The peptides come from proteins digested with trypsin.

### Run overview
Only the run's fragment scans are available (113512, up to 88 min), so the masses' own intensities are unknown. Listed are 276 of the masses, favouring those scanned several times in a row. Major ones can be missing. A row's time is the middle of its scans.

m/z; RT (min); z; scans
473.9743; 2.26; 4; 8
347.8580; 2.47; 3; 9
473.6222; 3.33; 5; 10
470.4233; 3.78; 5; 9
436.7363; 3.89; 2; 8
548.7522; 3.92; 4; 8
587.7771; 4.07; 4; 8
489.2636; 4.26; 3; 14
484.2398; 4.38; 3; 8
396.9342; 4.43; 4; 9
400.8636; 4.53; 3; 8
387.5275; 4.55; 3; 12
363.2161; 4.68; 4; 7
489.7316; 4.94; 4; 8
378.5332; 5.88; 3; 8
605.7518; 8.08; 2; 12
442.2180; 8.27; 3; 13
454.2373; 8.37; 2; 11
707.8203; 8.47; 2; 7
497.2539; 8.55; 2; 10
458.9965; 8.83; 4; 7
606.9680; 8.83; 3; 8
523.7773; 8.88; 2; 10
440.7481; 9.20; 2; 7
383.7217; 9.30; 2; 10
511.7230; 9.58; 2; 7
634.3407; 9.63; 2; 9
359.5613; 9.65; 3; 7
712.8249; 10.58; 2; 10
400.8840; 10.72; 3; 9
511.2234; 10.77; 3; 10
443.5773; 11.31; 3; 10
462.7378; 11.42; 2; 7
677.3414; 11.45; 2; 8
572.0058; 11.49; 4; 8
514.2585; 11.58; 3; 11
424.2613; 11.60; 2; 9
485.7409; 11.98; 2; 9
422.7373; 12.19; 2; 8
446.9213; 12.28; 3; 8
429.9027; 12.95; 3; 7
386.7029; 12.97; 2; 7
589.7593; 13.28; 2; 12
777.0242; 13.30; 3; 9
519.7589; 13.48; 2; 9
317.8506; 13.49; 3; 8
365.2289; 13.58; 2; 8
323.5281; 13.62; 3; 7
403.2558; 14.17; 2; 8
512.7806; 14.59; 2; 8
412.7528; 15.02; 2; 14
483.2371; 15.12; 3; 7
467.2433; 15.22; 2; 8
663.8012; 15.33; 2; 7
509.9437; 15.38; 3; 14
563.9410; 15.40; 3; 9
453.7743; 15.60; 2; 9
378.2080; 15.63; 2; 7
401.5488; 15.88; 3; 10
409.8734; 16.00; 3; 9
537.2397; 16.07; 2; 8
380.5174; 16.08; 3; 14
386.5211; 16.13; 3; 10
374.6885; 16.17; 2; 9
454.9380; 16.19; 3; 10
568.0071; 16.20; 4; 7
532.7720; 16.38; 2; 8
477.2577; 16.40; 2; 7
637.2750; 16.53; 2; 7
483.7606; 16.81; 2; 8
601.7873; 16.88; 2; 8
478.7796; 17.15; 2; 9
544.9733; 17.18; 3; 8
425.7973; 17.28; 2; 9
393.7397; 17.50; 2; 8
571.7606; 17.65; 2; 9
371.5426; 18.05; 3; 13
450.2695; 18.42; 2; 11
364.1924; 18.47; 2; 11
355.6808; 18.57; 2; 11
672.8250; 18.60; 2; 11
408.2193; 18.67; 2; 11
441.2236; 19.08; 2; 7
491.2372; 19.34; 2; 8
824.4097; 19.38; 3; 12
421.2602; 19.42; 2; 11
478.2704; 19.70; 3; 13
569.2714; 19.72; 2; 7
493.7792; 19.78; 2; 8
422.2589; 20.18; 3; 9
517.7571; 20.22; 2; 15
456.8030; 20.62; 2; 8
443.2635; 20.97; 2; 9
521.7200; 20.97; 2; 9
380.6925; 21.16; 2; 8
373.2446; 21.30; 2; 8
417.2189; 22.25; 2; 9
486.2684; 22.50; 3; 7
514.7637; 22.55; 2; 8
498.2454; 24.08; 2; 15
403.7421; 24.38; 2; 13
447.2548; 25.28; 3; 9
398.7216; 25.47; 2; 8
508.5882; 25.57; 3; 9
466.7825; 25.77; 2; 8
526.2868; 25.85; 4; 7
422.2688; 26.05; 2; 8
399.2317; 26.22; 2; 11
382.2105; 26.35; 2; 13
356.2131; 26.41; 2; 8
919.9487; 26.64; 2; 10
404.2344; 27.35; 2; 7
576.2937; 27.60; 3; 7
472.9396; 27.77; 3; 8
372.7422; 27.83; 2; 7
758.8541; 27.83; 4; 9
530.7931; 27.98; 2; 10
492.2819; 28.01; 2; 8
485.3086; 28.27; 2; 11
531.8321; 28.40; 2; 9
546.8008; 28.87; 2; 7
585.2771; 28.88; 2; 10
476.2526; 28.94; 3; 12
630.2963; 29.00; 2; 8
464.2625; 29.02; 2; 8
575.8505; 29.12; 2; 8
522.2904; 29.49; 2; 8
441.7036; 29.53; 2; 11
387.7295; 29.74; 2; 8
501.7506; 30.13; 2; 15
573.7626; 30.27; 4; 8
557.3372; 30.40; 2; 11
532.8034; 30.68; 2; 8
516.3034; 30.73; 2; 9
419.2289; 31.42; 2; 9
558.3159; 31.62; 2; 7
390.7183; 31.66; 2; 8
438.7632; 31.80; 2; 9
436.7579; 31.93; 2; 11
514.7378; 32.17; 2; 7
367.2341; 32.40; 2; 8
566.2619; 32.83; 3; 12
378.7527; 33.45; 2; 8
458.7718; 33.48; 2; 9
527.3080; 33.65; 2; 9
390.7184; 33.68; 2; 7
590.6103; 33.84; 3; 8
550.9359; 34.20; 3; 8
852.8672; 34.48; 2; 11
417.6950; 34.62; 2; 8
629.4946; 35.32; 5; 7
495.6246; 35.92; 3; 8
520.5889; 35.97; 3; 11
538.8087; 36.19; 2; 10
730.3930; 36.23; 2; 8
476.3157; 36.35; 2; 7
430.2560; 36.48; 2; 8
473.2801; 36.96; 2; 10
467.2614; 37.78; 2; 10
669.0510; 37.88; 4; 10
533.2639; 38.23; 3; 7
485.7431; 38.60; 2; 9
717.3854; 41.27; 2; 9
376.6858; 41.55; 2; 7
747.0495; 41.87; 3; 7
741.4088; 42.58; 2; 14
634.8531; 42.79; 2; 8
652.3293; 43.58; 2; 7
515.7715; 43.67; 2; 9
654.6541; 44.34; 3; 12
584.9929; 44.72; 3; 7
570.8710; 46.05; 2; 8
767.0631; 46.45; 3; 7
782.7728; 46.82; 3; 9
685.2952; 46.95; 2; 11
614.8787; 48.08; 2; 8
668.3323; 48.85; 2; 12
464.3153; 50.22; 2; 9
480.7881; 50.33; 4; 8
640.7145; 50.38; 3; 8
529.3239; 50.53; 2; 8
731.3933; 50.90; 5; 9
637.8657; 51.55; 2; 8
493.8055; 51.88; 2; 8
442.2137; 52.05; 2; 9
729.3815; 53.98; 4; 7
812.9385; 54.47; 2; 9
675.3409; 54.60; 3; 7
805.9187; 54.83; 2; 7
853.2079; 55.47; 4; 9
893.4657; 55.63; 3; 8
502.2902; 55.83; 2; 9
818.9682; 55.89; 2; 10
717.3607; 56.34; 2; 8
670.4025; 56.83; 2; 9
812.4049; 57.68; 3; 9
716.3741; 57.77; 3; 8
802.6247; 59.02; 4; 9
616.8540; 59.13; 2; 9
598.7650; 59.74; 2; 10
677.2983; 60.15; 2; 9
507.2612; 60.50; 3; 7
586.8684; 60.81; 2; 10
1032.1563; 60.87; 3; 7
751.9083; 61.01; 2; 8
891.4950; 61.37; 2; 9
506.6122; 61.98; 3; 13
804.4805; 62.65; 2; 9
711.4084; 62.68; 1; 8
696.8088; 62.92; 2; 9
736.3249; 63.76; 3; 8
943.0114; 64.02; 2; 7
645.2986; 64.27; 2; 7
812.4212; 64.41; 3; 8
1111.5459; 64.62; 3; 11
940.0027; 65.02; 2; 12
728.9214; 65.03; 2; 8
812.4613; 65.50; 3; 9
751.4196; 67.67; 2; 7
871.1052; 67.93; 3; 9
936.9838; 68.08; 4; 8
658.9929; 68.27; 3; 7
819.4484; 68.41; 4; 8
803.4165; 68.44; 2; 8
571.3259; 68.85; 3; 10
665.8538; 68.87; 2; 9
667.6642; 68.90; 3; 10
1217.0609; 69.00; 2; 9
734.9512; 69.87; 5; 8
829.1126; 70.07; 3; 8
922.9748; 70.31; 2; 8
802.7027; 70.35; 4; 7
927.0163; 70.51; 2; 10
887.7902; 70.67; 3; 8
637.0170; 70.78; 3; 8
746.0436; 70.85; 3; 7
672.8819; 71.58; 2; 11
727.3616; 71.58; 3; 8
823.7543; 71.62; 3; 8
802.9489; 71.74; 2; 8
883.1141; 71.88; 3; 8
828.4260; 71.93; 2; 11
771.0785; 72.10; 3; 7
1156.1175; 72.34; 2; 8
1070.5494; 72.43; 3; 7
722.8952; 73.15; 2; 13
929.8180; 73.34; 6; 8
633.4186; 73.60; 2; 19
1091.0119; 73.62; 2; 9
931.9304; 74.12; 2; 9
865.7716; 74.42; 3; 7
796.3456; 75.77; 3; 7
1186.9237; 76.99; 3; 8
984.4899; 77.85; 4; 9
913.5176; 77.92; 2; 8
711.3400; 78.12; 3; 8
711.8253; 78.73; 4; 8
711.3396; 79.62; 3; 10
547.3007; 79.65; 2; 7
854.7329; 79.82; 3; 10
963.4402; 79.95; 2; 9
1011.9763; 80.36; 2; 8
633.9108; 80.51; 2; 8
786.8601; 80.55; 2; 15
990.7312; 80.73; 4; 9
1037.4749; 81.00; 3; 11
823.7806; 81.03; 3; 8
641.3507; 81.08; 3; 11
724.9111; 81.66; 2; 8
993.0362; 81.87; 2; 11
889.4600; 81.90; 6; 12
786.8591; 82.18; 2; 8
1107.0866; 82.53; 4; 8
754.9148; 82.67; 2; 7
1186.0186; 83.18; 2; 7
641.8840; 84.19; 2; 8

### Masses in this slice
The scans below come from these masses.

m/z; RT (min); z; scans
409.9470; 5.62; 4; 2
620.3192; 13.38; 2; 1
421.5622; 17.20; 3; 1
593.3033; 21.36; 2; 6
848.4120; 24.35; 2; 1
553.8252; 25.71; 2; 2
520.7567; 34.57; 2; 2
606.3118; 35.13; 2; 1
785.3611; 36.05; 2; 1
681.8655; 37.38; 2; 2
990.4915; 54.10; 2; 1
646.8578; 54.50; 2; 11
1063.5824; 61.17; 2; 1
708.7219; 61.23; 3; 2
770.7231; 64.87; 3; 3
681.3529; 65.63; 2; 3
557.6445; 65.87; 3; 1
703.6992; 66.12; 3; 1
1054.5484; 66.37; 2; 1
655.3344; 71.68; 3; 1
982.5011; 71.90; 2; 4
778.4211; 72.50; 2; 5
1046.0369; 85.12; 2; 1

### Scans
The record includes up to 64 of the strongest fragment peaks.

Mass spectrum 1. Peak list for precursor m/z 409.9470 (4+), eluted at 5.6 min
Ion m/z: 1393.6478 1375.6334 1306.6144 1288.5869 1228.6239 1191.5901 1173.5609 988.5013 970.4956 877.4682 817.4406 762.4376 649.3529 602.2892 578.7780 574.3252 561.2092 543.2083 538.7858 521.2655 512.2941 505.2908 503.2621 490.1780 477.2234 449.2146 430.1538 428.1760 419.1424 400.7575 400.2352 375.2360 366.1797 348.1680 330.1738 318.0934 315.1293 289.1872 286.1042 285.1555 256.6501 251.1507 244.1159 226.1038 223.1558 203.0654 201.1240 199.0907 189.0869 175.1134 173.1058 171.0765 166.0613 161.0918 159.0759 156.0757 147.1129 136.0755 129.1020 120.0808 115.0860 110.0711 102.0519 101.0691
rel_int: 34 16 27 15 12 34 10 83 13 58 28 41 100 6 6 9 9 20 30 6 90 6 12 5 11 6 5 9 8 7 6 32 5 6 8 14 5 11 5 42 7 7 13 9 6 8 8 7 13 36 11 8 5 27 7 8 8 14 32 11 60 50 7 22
Top hit: AATSDDAQDIHHSIR
Posterior probability: 99%
Identified fragments:
  649.3529 y5
  512.2941 y4
  988.5013 y8-NH3
  115.0860 a2
  877.4682 y7
  110.0711 imm. H
  762.4376 y6
  1393.6478 y12
  1191.5901 y10
  375.2360 y3
  538.7858 y9++
  1306.6144 y11
  161.0918 int TS-CO
  543.2083 b6-H2O
  1375.6334 y12-H2O
  1288.5869 y11-H2O
  318.0934 int SDD
  189.0869 int TS
  503.2621 y8++
  561.2092 b6
  428.1760 b5-H2O
  419.1424 int TSDD
  203.0654 int SD
  171.0765 int TS-H2O
  201.1240 int SI
  251.1507 int IH
  256.6501 y4++
  223.1558 int IH-CO
  315.1293 int DAQ
  366.1797 int DIH
  430.1538 int DDAQ

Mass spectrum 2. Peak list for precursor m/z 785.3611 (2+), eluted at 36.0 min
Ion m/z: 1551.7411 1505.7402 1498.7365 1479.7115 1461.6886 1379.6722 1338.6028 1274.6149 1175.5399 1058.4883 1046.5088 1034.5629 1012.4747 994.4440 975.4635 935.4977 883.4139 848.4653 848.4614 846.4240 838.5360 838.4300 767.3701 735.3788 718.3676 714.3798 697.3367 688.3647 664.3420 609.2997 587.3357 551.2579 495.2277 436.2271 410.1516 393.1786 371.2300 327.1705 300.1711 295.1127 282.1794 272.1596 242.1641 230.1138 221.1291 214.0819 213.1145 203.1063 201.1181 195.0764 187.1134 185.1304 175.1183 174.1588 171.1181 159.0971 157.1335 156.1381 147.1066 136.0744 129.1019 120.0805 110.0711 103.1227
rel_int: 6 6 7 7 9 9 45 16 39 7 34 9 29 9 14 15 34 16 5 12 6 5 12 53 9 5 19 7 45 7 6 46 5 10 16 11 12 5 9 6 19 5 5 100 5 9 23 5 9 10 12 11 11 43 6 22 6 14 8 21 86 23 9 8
Top hit: FM(ox)DIAEQMGNQLR selected as M+1
Posterior probability: 85%
Identified fragments:
  1046.5088 y9
  120.0805 imm. F
  1274.6149 y11
  975.4635 y8
  846.4240 y7
  175.1183 y1
  718.3676 y6
  295.1127 b2
  587.3357 y5

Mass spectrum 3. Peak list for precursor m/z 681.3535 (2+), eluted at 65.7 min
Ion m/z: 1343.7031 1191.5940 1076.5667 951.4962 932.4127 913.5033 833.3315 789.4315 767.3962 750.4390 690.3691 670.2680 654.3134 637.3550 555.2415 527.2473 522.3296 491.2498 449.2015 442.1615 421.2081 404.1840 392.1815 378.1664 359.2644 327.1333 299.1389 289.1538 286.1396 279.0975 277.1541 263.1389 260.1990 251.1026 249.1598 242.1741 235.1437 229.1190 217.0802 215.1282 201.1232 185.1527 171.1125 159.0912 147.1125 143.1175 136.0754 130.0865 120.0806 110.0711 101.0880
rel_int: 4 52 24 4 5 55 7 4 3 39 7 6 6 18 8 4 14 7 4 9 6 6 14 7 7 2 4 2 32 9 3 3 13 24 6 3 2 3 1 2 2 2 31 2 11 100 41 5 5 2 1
Top hit: GIDYYLDYVLK
Posterior probability: 99%
Identified fragments:
  143.1175 a2
  913.5033 y7
  1191.5940 y9
  136.0754 imm. Y
  750.4390 y6
  286.1396 b3
  171.1125 b2
  251.1026 int DY-CO
  1076.5667 y8
  637.3550 y5
  522.3296 y4
  392.1815 int IDY
  260.1990 y2
  147.1125 y1
  279.0975 int DY
  442.1615 int DYY
  555.2415 int IDYY
  491.2498 int LDYV
  378.1664 int DYV
  359.2644 y3
  249.1598 int YL-CO
  421.2081 a4
  130.0865 y1-NH3
  299.1389 int YY-CO
  449.2015 b4
  229.1190 int ID
  277.1541 int YL
  263.1389 int YV
  327.1333 int YY
  201.1232 int ID-CO
  235.1437 int YV-CO

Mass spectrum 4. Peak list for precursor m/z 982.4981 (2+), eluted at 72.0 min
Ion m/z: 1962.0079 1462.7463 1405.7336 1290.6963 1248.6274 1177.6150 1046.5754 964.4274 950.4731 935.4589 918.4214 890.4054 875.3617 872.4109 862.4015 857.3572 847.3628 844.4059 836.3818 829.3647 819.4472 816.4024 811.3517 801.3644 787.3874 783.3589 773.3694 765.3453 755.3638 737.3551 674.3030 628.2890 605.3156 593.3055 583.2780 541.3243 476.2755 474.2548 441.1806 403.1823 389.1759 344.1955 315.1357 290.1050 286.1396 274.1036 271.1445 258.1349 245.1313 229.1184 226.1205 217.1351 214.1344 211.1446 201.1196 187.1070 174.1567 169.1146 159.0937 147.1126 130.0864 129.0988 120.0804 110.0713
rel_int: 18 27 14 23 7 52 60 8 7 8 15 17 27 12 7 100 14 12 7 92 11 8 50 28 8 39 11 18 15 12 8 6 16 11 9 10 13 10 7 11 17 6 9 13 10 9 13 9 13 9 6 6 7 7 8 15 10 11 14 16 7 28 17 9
Top hit: VSSDLGDLMGGLTIESLEK
Posterior probability: 99%
Identified fragments:
  1046.5754 y10
  1177.6150 y11
  1462.7463 y14
  1290.6963 y12
  147.1126 y1
  605.3156 y5
  918.4214 b9
  187.1070 b2
  1405.7336 y13
  476.2755 y4
  819.4472 y7
  403.1823 int SSDL
  286.1396 int DLG
  674.3030 b7
  787.3874 b8
  130.0864 y1-NH3

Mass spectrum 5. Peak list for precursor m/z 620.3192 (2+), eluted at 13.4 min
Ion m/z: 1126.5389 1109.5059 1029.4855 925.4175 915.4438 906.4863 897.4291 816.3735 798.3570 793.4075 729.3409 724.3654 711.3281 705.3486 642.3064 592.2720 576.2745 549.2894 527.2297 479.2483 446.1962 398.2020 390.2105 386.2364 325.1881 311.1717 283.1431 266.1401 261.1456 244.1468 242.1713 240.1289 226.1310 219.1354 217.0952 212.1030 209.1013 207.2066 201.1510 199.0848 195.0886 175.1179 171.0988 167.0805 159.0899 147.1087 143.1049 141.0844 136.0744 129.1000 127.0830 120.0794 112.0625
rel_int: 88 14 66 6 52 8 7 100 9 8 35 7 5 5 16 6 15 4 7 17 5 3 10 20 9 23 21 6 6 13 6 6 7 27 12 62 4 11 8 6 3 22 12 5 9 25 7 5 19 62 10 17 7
Top hit: IPNVSSYTGSSK
Posterior probability: 90%
Identified fragments:
  816.3735 y8
  1126.5389 y11
  1029.4855 y10
  212.1030 int PN
  915.4438 y9
  729.3409 y7
  311.1717 int PNV
  136.0744 imm. Y
  479.2483 y5
  642.3064 y6
  1109.5059 y11-NH3
  798.3570 y8-H2O
  325.1881 b3
  897.4291 y9-H2O
  711.3281 y7-H2O
  398.2020 int PNVS

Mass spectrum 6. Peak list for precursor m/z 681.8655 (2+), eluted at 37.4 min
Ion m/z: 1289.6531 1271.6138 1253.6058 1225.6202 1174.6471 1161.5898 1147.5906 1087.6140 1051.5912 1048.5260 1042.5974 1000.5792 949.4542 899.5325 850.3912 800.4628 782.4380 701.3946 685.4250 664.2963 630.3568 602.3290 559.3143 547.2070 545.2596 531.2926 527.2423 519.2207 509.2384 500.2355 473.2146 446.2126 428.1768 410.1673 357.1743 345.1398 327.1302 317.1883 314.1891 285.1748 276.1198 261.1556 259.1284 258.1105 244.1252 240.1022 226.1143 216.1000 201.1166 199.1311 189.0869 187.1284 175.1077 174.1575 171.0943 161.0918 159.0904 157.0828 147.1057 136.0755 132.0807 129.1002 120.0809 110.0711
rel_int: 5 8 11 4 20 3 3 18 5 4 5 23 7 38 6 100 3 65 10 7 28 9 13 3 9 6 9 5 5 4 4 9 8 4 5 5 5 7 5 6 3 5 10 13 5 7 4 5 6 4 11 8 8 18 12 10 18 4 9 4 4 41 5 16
Top hit: TSSSTVVAALEAAR
Posterior probability: 99%
Identified fragments:
  800.4628 y8
  701.3946 y7
  899.5325 y9
  630.3568 y6
  1000.5792 y10
  1174.6471 y12
  1087.6140 y11
  258.1105 b3-H2O
  559.3143 y5
  189.0869 b2
  161.0918 a2
  545.2596 b6-H2O
  345.1398 b4-H2O
  276.1198 b3

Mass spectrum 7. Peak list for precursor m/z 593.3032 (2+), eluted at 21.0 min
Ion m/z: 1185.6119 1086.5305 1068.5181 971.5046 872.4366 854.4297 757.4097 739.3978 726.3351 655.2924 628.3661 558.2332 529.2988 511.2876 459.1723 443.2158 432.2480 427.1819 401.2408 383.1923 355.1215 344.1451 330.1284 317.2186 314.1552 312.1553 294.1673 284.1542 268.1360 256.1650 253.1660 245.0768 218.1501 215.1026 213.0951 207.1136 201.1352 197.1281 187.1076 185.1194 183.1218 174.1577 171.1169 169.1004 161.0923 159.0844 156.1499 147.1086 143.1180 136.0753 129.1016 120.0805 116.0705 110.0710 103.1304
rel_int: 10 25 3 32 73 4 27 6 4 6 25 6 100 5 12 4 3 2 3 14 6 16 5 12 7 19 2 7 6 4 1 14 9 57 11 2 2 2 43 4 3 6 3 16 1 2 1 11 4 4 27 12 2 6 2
Top hit: VDVDEVPDVAK
Posterior probability: 99%
Identified fragments:
  529.2988 y5
  872.4366 y8
  215.1026 b2
  187.1076 a2
  971.5046 y9
  757.4097 y7
  129.1016 y1-H2O
  628.3661 y6
  1086.5305 y10
  312.1553 int VPD
  344.1451 int VDE
  245.0768 int DE
  383.1923 int PDVA
  317.2186 y3
  459.1723 int DVDE
  218.1501 y2
  739.3978 y7-H2O
  330.1284 int DVD
  511.2876 y5-H2O
  443.2158 int VDEV
  854.4297 y8-H2O
  432.2480 y4
  1068.5181 y10-H2O
  197.1281 int VP

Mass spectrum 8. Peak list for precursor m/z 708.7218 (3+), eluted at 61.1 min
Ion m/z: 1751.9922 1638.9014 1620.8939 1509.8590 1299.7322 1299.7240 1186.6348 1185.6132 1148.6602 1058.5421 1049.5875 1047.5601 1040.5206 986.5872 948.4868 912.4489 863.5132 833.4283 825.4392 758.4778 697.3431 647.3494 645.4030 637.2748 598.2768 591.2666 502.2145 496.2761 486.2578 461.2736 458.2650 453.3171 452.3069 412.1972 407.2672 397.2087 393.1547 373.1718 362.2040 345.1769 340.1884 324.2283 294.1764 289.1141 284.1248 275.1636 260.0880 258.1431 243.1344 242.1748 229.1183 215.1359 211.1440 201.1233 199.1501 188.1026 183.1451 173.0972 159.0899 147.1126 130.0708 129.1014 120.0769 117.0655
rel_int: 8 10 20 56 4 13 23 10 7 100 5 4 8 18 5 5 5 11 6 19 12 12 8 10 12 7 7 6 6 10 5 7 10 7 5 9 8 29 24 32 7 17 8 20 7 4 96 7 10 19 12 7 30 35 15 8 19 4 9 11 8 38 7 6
Top hit: SGDIIEPLLKPQWWVSQK
Posterior probability: 99%
Identified fragments:
  1058.5421 y8
  260.0880 b3
  1509.8590 y12
  129.1014 y1-H2O
  201.1233 int DI-CO
  345.1769 y3-NH3
  211.1440 int PL
  373.1718 b4
  362.2040 y3
  1186.6348 y9
  1620.8939 y13-H2O
  324.2283 int PLL
  1299.7240 y10
  647.3494 y5
  598.2768 int PQWW
  697.3431 int PQWWV
  229.1183 int DI
  147.1126 y1
  833.4283 y6
  243.1344 int IE
  1638.9014 y13
  461.2736 y4
  159.0899 imm. W
  1751.9922 y14
  1040.5206 y8-H2O
  258.1431 y2-NH3
  412.1972 int PQW
  340.1884 int IEP
  117.0655 a2
  486.2578 b5
  825.4392 b8
  1049.5875 b10-NH3
  458.2650 a5

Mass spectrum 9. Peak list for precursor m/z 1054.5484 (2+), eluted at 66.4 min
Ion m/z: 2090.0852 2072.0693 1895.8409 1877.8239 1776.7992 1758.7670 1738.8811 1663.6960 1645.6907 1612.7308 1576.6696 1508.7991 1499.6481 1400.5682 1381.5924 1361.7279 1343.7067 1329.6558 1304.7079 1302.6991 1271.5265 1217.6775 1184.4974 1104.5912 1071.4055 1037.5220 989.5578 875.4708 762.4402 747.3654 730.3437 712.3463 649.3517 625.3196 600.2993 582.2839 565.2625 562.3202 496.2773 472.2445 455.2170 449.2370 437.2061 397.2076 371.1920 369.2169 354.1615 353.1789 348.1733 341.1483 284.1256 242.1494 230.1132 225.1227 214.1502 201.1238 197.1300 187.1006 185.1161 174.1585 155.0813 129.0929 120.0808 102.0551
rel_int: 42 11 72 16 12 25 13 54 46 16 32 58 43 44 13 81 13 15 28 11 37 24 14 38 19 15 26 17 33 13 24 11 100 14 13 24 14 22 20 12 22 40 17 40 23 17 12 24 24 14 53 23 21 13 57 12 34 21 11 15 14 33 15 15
Top hit: QIETQFGSLDNLISLTNSK
Posterior probability: 99%
Identified fragments:
  649.3517 y6
  1361.7279 y13
  1508.7991 y14
  449.2370 y4
  1104.5912 y10
  762.4402 y7
  1304.7079 y12
  989.5578 y9
  730.3437 b6-NH3
  1217.6775 y11
  353.1789 b3-H2O
  582.2839 b5-H2O
  242.1494 b2
  371.1920 b3
  455.2170 b4-NH3
  562.3202 y5
  230.1132 int TQ
  120.0808 imm. F
  102.0551 imm. E
  600.2993 b5
  225.1227 b2-NH3
  747.3654 b6
  1343.7067 y13-H2O
  472.2445 b4
  201.1238 int SL
  354.1615 b3-NH3

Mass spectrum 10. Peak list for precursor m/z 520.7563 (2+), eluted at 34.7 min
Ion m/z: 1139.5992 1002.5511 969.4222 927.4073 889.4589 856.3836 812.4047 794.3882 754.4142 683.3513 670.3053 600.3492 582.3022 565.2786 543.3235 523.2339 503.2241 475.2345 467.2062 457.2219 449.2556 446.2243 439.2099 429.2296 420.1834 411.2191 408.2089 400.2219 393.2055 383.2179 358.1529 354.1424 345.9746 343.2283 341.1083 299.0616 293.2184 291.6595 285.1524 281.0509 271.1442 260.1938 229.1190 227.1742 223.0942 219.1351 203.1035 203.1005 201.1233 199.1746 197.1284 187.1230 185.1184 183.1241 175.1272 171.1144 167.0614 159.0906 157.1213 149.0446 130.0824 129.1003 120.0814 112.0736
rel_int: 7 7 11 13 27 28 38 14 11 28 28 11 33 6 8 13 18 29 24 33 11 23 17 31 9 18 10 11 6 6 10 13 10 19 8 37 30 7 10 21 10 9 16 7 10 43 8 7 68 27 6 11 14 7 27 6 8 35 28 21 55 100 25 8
Top hit: LAWFDSSSK
Posterior probability: 90%
Identified fragments:
  159.0906 imm. W
  856.3836 y7
  670.3053 y6
  120.0814 imm. F
  523.2339 y5
  408.2089 y4
  420.1834 y7-NH3++

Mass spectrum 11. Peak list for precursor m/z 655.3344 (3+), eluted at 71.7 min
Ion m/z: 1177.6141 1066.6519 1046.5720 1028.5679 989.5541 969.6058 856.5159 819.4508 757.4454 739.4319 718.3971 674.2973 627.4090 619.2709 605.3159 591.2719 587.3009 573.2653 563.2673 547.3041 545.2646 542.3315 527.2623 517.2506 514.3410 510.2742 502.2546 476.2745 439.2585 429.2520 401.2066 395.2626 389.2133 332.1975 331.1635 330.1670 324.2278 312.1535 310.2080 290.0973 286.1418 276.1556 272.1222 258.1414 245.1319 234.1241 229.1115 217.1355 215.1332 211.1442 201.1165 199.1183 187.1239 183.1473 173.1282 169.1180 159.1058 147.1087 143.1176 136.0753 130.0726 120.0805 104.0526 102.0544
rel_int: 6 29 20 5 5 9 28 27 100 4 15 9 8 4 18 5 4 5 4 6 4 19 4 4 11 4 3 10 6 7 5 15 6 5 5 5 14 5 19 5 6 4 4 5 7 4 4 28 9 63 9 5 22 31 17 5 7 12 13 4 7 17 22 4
Same neutral mass as scan 4, in a different charge state and at about the same time. The peaks in common include that scan's b7, y4, y5, y7, y10 and y11.
Top hit: VSSDLGDLMGGLTIESLEK
Posterior probability: 99%
Identified fragments:
  819.4508 y7
  104.0526 imm. M
  1046.5720 y10
  605.3159 y5
  718.3971 y6
  476.2745 y4
  674.2973 b7
  1177.6141 y11
  989.5541 y9
  258.1414 y2-H2O
  1028.5679 y10-H2O
  102.0544 imm. E
  276.1556 y2
  587.3009 y5-H2O
  502.2546 b5
Probably mixed in: MLPLVPLLDATK [z=2] - b2 245.1319, y7 757.4454, y8 856.5159, y9 969.6058, y10 1066.6519

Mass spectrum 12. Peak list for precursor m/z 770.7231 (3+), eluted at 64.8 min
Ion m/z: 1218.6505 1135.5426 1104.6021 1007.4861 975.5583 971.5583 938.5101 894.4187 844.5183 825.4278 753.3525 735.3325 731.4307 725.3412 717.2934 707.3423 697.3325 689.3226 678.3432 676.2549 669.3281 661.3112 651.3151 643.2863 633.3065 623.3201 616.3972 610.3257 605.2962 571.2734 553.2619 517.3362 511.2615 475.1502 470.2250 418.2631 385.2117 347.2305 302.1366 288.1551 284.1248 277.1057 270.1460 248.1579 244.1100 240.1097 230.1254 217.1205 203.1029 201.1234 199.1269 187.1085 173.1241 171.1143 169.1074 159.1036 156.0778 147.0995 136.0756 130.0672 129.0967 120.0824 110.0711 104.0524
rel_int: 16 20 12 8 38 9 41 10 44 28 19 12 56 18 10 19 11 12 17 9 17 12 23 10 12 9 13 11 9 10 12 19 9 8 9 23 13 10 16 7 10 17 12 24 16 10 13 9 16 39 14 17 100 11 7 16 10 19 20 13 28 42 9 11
Top hit: TVSVDSVFEQNEMIDVVAVTK
Posterior probability: 99%
Identified fragments:
  731.4307 y7
  844.5183 y8
  120.0824 imm. F
  201.1234 b2
  975.5583 y9
  248.1579 y2
  418.2631 y4
  517.3362 y5
  1218.6505 y11
  302.1366 int SVD
  616.3972 y6
  385.2117 int DVVA
  270.1460 b3-H2O
  1104.6021 y10
  104.0524 imm. M
  571.2734 b6-H2O
  347.2305 y3
  284.1248 int SVD-H2O
  288.1551 b3

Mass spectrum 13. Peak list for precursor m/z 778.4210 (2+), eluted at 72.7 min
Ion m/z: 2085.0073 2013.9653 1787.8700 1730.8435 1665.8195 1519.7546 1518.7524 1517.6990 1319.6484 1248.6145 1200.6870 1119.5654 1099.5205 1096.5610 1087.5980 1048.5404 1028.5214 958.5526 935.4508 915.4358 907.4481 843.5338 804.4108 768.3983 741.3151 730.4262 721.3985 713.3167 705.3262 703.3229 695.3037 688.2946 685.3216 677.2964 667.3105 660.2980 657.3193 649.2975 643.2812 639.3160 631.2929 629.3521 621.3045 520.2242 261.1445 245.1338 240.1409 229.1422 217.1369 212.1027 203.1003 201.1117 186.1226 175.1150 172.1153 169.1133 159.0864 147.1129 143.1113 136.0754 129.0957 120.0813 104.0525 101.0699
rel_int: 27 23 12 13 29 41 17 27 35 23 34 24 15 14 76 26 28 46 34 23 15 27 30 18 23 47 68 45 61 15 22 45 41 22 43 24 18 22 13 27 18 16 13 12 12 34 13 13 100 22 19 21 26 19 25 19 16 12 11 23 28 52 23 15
Top hit: NPGSLEDLTLDILR
Posterior probability: 90%
Identified fragments:
  1087.5980 y9
  721.3985 y13++
  958.5526 y8
  713.3167 b7
  1200.6870 y10
  843.5338 y7
  695.3037 b7-H2O
  212.1027 b2
Probably mixed in: MLASNFFAQAEALMVGKDEEK [z=3] - y1 147.1129, b2 245.1338, y4 520.2242, y7 804.4108, y8 935.4508, y9 1048.5404, y10 1119.5654, y11 1248.6145, y12 1319.6484, y14 1518.7524, y15 1665.8195, y18 2013.9653, y19 2085.0073

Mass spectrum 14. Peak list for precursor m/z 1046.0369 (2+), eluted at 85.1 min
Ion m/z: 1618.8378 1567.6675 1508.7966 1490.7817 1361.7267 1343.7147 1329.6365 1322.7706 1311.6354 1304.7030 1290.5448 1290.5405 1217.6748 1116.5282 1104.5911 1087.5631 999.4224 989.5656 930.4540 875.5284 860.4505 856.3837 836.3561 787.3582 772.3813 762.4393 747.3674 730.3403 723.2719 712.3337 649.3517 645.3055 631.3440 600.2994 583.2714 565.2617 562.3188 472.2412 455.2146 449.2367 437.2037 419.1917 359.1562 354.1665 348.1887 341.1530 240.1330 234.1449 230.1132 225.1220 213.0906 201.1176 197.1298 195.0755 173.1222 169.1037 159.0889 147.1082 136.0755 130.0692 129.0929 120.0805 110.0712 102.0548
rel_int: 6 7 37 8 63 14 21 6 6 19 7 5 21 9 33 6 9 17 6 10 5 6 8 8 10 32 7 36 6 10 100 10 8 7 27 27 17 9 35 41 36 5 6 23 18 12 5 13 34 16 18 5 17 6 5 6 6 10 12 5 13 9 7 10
Compared with scan 9, this peptide measures about 17.02 Da lighter. The peaks in common include scan 9's y6, y7, y9, y10, y11, y12, y13 and y14. Moved by the same mass: scan 9's b2 to 225.1220, b3 to 354.1665, b4 to 455.2146, b5 to 583.2714, b6 to 730.3403.
Top hit: (pyro)-QIETQFGSLDNLISLTNSK
Posterior probability: 99%
Identified fragments:
  649.3517 y6
  1361.7267 y13
  449.2367 y4
  1508.7966 y14
  437.2037 b4-H2O
  730.3403 b6
  455.2146 b4
  230.1132 int TQ
  1104.5911 y10
  762.4393 y7
  565.2617 b5-H2O
  583.2714 b5
  354.1665 b3
  1217.6748 y11
  1329.6365 b12
  1304.7030 y12
  348.1887 y3
  989.5656 y9
  197.1298 a2
  562.3188 y5
  225.1220 b2
  1343.7147 y13-H2O
  234.1449 y2
  102.0548 imm. E
  875.5284 y8
  712.3337 b6-H2O
  472.2412 int IETQ
  120.0805 imm. F
  631.3440 y6-H2O
  1490.7817 y14-H2O
  787.3582 b7
  359.1562 int ETQ
  856.3837 b8-H2O
  1311.6354 b12-H2O
  1618.8378 y15-H2O
  1087.5631 y10-NH3
  860.4505 y16-H2O++

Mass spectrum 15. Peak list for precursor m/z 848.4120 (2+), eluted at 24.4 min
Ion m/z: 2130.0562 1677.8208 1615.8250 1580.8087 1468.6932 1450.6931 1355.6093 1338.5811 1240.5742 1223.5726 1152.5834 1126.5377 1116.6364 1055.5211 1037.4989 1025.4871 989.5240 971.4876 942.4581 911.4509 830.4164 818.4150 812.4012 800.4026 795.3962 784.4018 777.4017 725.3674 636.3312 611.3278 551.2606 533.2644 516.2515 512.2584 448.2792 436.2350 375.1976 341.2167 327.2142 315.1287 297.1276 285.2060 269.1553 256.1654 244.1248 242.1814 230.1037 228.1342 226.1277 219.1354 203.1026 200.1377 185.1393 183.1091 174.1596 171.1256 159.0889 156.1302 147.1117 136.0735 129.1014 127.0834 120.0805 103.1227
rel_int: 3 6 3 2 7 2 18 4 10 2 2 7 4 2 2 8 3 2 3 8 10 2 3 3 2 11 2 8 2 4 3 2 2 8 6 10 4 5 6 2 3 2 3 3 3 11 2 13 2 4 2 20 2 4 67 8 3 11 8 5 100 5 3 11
Top hit: NLIDNTNWNVHAER
Posterior probability: 99%
Identified fragments:
  200.1377 a2
  1355.6093 y11
  228.1342 b2
  1240.5742 y10
  1025.4871 y8
  911.4509 y7
  725.3674 y6
  512.2584 y4
  1468.6932 y12
  1126.5377 y9
  341.2167 b3
  1338.5811 y11-NH3
  611.3278 y5
  375.1976 y3
  159.0889 imm. W
  1450.6931 y12-H2O

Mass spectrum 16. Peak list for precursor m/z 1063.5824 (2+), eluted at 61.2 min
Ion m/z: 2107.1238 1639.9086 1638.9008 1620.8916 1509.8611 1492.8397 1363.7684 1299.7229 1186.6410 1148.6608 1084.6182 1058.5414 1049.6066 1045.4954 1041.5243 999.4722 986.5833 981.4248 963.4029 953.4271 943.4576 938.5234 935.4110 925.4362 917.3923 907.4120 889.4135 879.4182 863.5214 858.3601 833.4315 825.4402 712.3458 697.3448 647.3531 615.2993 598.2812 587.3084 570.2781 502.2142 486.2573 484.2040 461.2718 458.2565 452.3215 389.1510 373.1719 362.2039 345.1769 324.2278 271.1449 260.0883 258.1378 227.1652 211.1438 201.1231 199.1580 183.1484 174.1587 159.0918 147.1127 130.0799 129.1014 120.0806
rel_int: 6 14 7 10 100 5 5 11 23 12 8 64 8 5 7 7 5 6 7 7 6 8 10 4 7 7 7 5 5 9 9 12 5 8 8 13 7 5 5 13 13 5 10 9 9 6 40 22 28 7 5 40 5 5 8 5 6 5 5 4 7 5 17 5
Top hit: SGDIIEPLLKPQWWVSQK selected as M+2
Posterior probability: 99%
Identified fragments:
  1509.8611 y12
  1058.5414 y8
  260.0883 b3
  373.1719 b4
  345.1769 y3-NH3
  1186.6410 y9
  362.2039 y3
  129.1014 y1-H2O
  1639.9086 y13 M+1
  486.2573 b5
  615.2993 b6
  825.4402 b8
  1299.7229 y10
  1620.8916 y13-H2O
  461.2718 y4
  452.3215 int PLLK
  833.4315 y6
  938.5234 b9
  211.1438 int PL
  697.3448 int PQWWV
  647.3531 y5
  147.1127 y1
  324.2278 int PLL
  598.2812 int PQWW
  1638.9008 y13
  1041.5243 y8-NH3
  1492.8397 y12-NH3
  587.3084 a6
  712.3458 b7
  183.1484 int PL-CO
  159.0918 imm. W

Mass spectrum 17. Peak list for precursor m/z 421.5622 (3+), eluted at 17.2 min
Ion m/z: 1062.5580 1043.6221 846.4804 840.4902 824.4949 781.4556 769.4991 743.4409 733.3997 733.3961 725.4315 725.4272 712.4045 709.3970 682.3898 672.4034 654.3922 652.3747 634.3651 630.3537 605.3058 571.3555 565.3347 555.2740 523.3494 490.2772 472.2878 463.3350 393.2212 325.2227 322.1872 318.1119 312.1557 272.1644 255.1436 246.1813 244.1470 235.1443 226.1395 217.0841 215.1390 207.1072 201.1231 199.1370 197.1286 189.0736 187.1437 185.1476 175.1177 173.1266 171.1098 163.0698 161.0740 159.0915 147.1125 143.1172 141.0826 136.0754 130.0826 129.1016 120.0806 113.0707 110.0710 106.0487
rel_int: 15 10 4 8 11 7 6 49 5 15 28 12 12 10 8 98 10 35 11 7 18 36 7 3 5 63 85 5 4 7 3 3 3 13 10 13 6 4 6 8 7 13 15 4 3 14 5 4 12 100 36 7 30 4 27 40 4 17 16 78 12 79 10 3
Top hit: SIDTLKDPAFR
Posterior probability: 99%
Identified fragments:
  173.1266 a2
  490.2772 y4
  605.3058 y5
  1062.5580 y9
  201.1231 b2
  175.1177 y1
  120.0806 imm. F
  733.3997 y6
  393.2212 y3
  846.4804 y7
  322.1872 y2

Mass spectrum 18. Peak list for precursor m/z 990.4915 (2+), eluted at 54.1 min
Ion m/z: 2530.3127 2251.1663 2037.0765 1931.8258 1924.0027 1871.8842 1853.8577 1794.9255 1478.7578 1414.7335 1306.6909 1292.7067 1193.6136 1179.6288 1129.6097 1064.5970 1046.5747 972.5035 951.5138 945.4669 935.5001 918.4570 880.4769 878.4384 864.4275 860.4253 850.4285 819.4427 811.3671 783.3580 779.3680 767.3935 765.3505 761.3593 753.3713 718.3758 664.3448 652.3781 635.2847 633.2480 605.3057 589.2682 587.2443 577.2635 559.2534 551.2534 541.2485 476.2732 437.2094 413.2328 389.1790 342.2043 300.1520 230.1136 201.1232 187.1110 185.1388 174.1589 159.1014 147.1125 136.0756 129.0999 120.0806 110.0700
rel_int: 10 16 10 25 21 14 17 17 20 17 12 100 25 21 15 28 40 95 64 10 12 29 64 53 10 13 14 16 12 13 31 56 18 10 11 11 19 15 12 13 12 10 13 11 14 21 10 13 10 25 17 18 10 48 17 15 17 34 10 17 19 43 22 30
Compared with scan 4, this peptide measures about 15.99 Da heavier. Recurring here: that scan's b2, y1, y4, y5, y7 and y10. Moved by the same mass: that scan's y11 to 1193.6136, y12 to 1306.6909, y14 to 1478.7578.
Top hit: VSSDLGDLM(ox)GGLTIESLEK
Posterior probability: 90%
Identified fragments:
  1046.5747 y10
  1193.6136 y11
  1478.7578 y14
  147.1125 y1
  819.4427 y7
  187.1110 b2
  1129.6097 y11-CH4SO
  476.2732 y4
  1306.6909 y12
  605.3057 y5

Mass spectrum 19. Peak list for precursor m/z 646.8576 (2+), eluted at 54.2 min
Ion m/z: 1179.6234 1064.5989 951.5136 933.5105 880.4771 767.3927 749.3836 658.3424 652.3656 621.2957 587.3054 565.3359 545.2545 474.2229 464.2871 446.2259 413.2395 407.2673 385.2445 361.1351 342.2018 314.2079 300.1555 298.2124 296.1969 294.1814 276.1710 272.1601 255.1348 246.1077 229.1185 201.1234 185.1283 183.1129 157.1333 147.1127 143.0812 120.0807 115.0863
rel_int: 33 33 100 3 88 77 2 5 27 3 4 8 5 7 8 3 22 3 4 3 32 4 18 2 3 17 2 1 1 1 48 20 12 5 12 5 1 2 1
Top hit: IDIAIDSTGIFK
Posterior probability: 99%
Identified fragments:
  951.5136 y9
  880.4771 y8
  767.3927 y7
  229.1185 b2
  1179.6234 y11
  1064.5989 y10
  342.2018 b3
  652.3656 y6
  413.2395 b4
  201.1234 a2
  300.1555 int DIA
  294.1814 y2
  157.1333 int IA-CO
  185.1283 int IA
  565.3359 y5
  464.2871 y4
  147.1127 y1
  385.2445 a4
  314.2079 a3
  361.1351 int DSTG
  407.2673 y3
  933.5105 y9-H2O
  749.3836 y7-H2O
  120.0807 imm. F
  298.2124 int IAI
  276.1710 y2-H2O
  272.1601 int TGI
  246.1077 int STG

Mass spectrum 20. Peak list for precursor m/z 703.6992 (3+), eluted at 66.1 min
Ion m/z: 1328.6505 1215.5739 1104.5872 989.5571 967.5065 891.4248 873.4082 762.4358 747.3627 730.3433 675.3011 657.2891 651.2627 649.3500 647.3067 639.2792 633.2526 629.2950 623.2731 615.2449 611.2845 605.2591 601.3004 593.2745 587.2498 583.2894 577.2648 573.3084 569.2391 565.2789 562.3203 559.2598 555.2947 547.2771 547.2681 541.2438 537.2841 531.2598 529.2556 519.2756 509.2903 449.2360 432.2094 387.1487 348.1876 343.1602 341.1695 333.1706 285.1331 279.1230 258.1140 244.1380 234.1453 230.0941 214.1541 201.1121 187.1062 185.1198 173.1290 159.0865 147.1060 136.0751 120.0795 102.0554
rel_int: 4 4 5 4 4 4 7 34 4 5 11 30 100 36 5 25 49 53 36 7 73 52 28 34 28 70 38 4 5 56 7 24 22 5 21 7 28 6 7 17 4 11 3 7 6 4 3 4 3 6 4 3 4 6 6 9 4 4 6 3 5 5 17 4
Top hit: QIETQFGSLDNLISLTNSK selected as M+1
Posterior probability: 90%
Identified fragments:
  649.3500 y6
  762.4358 y7
  120.0795 imm. F
  449.2360 y4
  873.4082 b8-H2O
  562.3203 y5
  348.1876 y3
  214.1541 a2
  1104.5872 y10
  730.3433 b6-NH3
  747.3627 b6
  1215.5739 b11-H2O
  234.1453 y2
  1328.6505 b12-H2O
  102.0554 imm. E
  989.5571 y9
  891.4248 b8
  432.2094 y4-NH3

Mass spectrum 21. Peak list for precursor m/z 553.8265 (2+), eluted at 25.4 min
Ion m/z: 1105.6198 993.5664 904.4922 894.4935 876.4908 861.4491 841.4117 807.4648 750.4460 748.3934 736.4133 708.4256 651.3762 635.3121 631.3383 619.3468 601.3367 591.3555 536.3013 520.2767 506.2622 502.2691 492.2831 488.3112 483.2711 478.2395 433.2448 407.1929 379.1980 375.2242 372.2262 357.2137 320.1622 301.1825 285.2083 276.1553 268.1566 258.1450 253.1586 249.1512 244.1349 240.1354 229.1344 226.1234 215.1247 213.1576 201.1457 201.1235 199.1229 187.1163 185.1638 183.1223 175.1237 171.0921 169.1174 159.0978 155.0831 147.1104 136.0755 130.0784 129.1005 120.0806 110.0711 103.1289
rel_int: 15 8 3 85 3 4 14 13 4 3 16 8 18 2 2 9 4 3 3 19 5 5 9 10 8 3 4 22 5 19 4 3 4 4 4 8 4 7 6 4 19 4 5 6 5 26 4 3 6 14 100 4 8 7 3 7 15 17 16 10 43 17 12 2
Top hit: LVSGVYIVEK
Posterior probability: 99%
Identified fragments:
  185.1638 a2
  894.4935 y8
  213.1576 b2
  407.1929 int SGVY
  375.2242 y3
  651.3762 y5
  147.1104 y1
  136.0755 imm. Y
  807.4648 y7
  488.3112 y4
  619.3468 b6
  993.5664 y9
  276.1553 y2
  258.1450 y2-H2O
  750.4460 y6
  320.1622 int GVY
  601.3367 b6-H2O
  433.2448 int GVYI
  591.3555 a6
  357.2137 b4
  876.4908 y8-H2O

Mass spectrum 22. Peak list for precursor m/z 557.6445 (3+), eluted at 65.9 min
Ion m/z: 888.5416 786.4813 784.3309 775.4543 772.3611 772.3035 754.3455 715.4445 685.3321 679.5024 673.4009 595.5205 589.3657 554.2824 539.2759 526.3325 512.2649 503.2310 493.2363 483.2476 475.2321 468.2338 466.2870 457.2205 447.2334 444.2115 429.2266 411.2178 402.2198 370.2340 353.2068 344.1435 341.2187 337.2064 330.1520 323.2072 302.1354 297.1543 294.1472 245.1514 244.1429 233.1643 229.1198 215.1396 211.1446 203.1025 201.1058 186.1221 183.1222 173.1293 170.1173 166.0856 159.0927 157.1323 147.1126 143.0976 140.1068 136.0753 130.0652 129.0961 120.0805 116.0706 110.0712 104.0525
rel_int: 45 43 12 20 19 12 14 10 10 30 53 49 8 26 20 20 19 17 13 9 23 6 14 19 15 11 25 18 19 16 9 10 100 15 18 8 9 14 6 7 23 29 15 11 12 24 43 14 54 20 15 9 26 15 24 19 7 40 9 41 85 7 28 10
Top hit: PIDLDMSILFGKPPK
Posterior probability: 99%
Identified fragments:
  341.2187 y3
  120.0805 imm. F
  673.4009 y6
  786.4813 y7
  554.2824 b5
  147.1126 y1
  526.3325 y5
  772.3611 b7
  337.2064 y6++
  754.3455 b7-H2O
  211.1446 b2
  685.3321 b6
  344.1435 int DLD
  104.0525 imm. M
  323.2072 y3-H2O

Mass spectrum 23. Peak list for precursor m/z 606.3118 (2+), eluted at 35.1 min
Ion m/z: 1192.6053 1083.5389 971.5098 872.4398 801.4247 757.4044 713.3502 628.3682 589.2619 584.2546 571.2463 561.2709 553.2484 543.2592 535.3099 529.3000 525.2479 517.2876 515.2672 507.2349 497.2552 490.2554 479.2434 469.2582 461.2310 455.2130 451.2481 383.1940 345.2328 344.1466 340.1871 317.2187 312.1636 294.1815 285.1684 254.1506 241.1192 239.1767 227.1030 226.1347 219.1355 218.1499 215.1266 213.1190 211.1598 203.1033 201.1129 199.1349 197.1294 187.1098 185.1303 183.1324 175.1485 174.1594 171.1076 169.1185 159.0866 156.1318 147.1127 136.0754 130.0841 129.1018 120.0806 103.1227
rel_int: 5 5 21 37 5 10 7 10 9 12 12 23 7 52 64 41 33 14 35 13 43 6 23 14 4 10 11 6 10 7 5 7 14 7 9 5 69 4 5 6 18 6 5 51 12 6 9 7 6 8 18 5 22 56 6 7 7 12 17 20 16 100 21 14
Relative to scan 7, this peptide measures about 26.02 Da heavier. Shared peaks include that scan's y2, y3, y5, y6, y7, y8 and y9. Shifted by that mass: that scan's b2 to 241.1192.
Top hit: (+26)-VDVDEVPDVAK
Posterior probability: 85%
Identified fragments:
  129.1018 y1-H2O
  241.1192 b2
  529.3000 y5
  872.4398 y8
  971.5098 y9
  147.1127 y1
  130.0841 y1-NH3
  584.2546 b5
  757.4044 y7
  455.2130 b4
  628.3682 y6
  317.2187 y3
  344.1466 int VDE
  383.1940 int PDVA
  218.1499 y2
  340.1871 b3

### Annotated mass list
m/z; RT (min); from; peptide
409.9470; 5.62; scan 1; AATSDDAQDIHHSIR
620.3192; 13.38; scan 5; IPNVSSYTGSSK
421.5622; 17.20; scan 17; SIDTLKDPAFR
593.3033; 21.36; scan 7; VDVDEVPDVAK
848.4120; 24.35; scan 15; NLIDNTNWNVHAER
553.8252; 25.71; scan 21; LVSGVYIVEK
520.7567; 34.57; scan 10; LAWFDSSSK
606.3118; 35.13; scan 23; (+26)-VDVDEVPDVAK
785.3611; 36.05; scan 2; FM(ox)DIAEQMGNQLR selected as M+1
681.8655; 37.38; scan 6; TSSSTVVAALEAAR
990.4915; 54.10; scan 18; VSSDLGDLM(ox)GGLTIESLEK
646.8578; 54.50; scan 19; IDIAIDSTGIFK
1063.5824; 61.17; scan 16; SGDIIEPLLKPQWWVSQK selected as M+2
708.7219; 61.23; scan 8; SGDIIEPLLKPQWWVSQK
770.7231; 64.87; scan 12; TVSVDSVFEQNEMIDVVAVTK
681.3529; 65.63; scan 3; GIDYYLDYVLK
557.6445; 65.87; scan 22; PIDLDMSILFGKPPK
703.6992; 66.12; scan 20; QIETQFGSLDNLISLTNSK selected as M+1
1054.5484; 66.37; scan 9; QIETQFGSLDNLISLTNSK
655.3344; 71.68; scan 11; VSSDLGDLMGGLTIESLEK
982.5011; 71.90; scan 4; VSSDLGDLMGGLTIESLEK
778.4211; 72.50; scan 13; NPGSLEDLTLDILR
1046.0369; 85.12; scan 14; (pyro)-QIETQFGSLDNLISLTNSK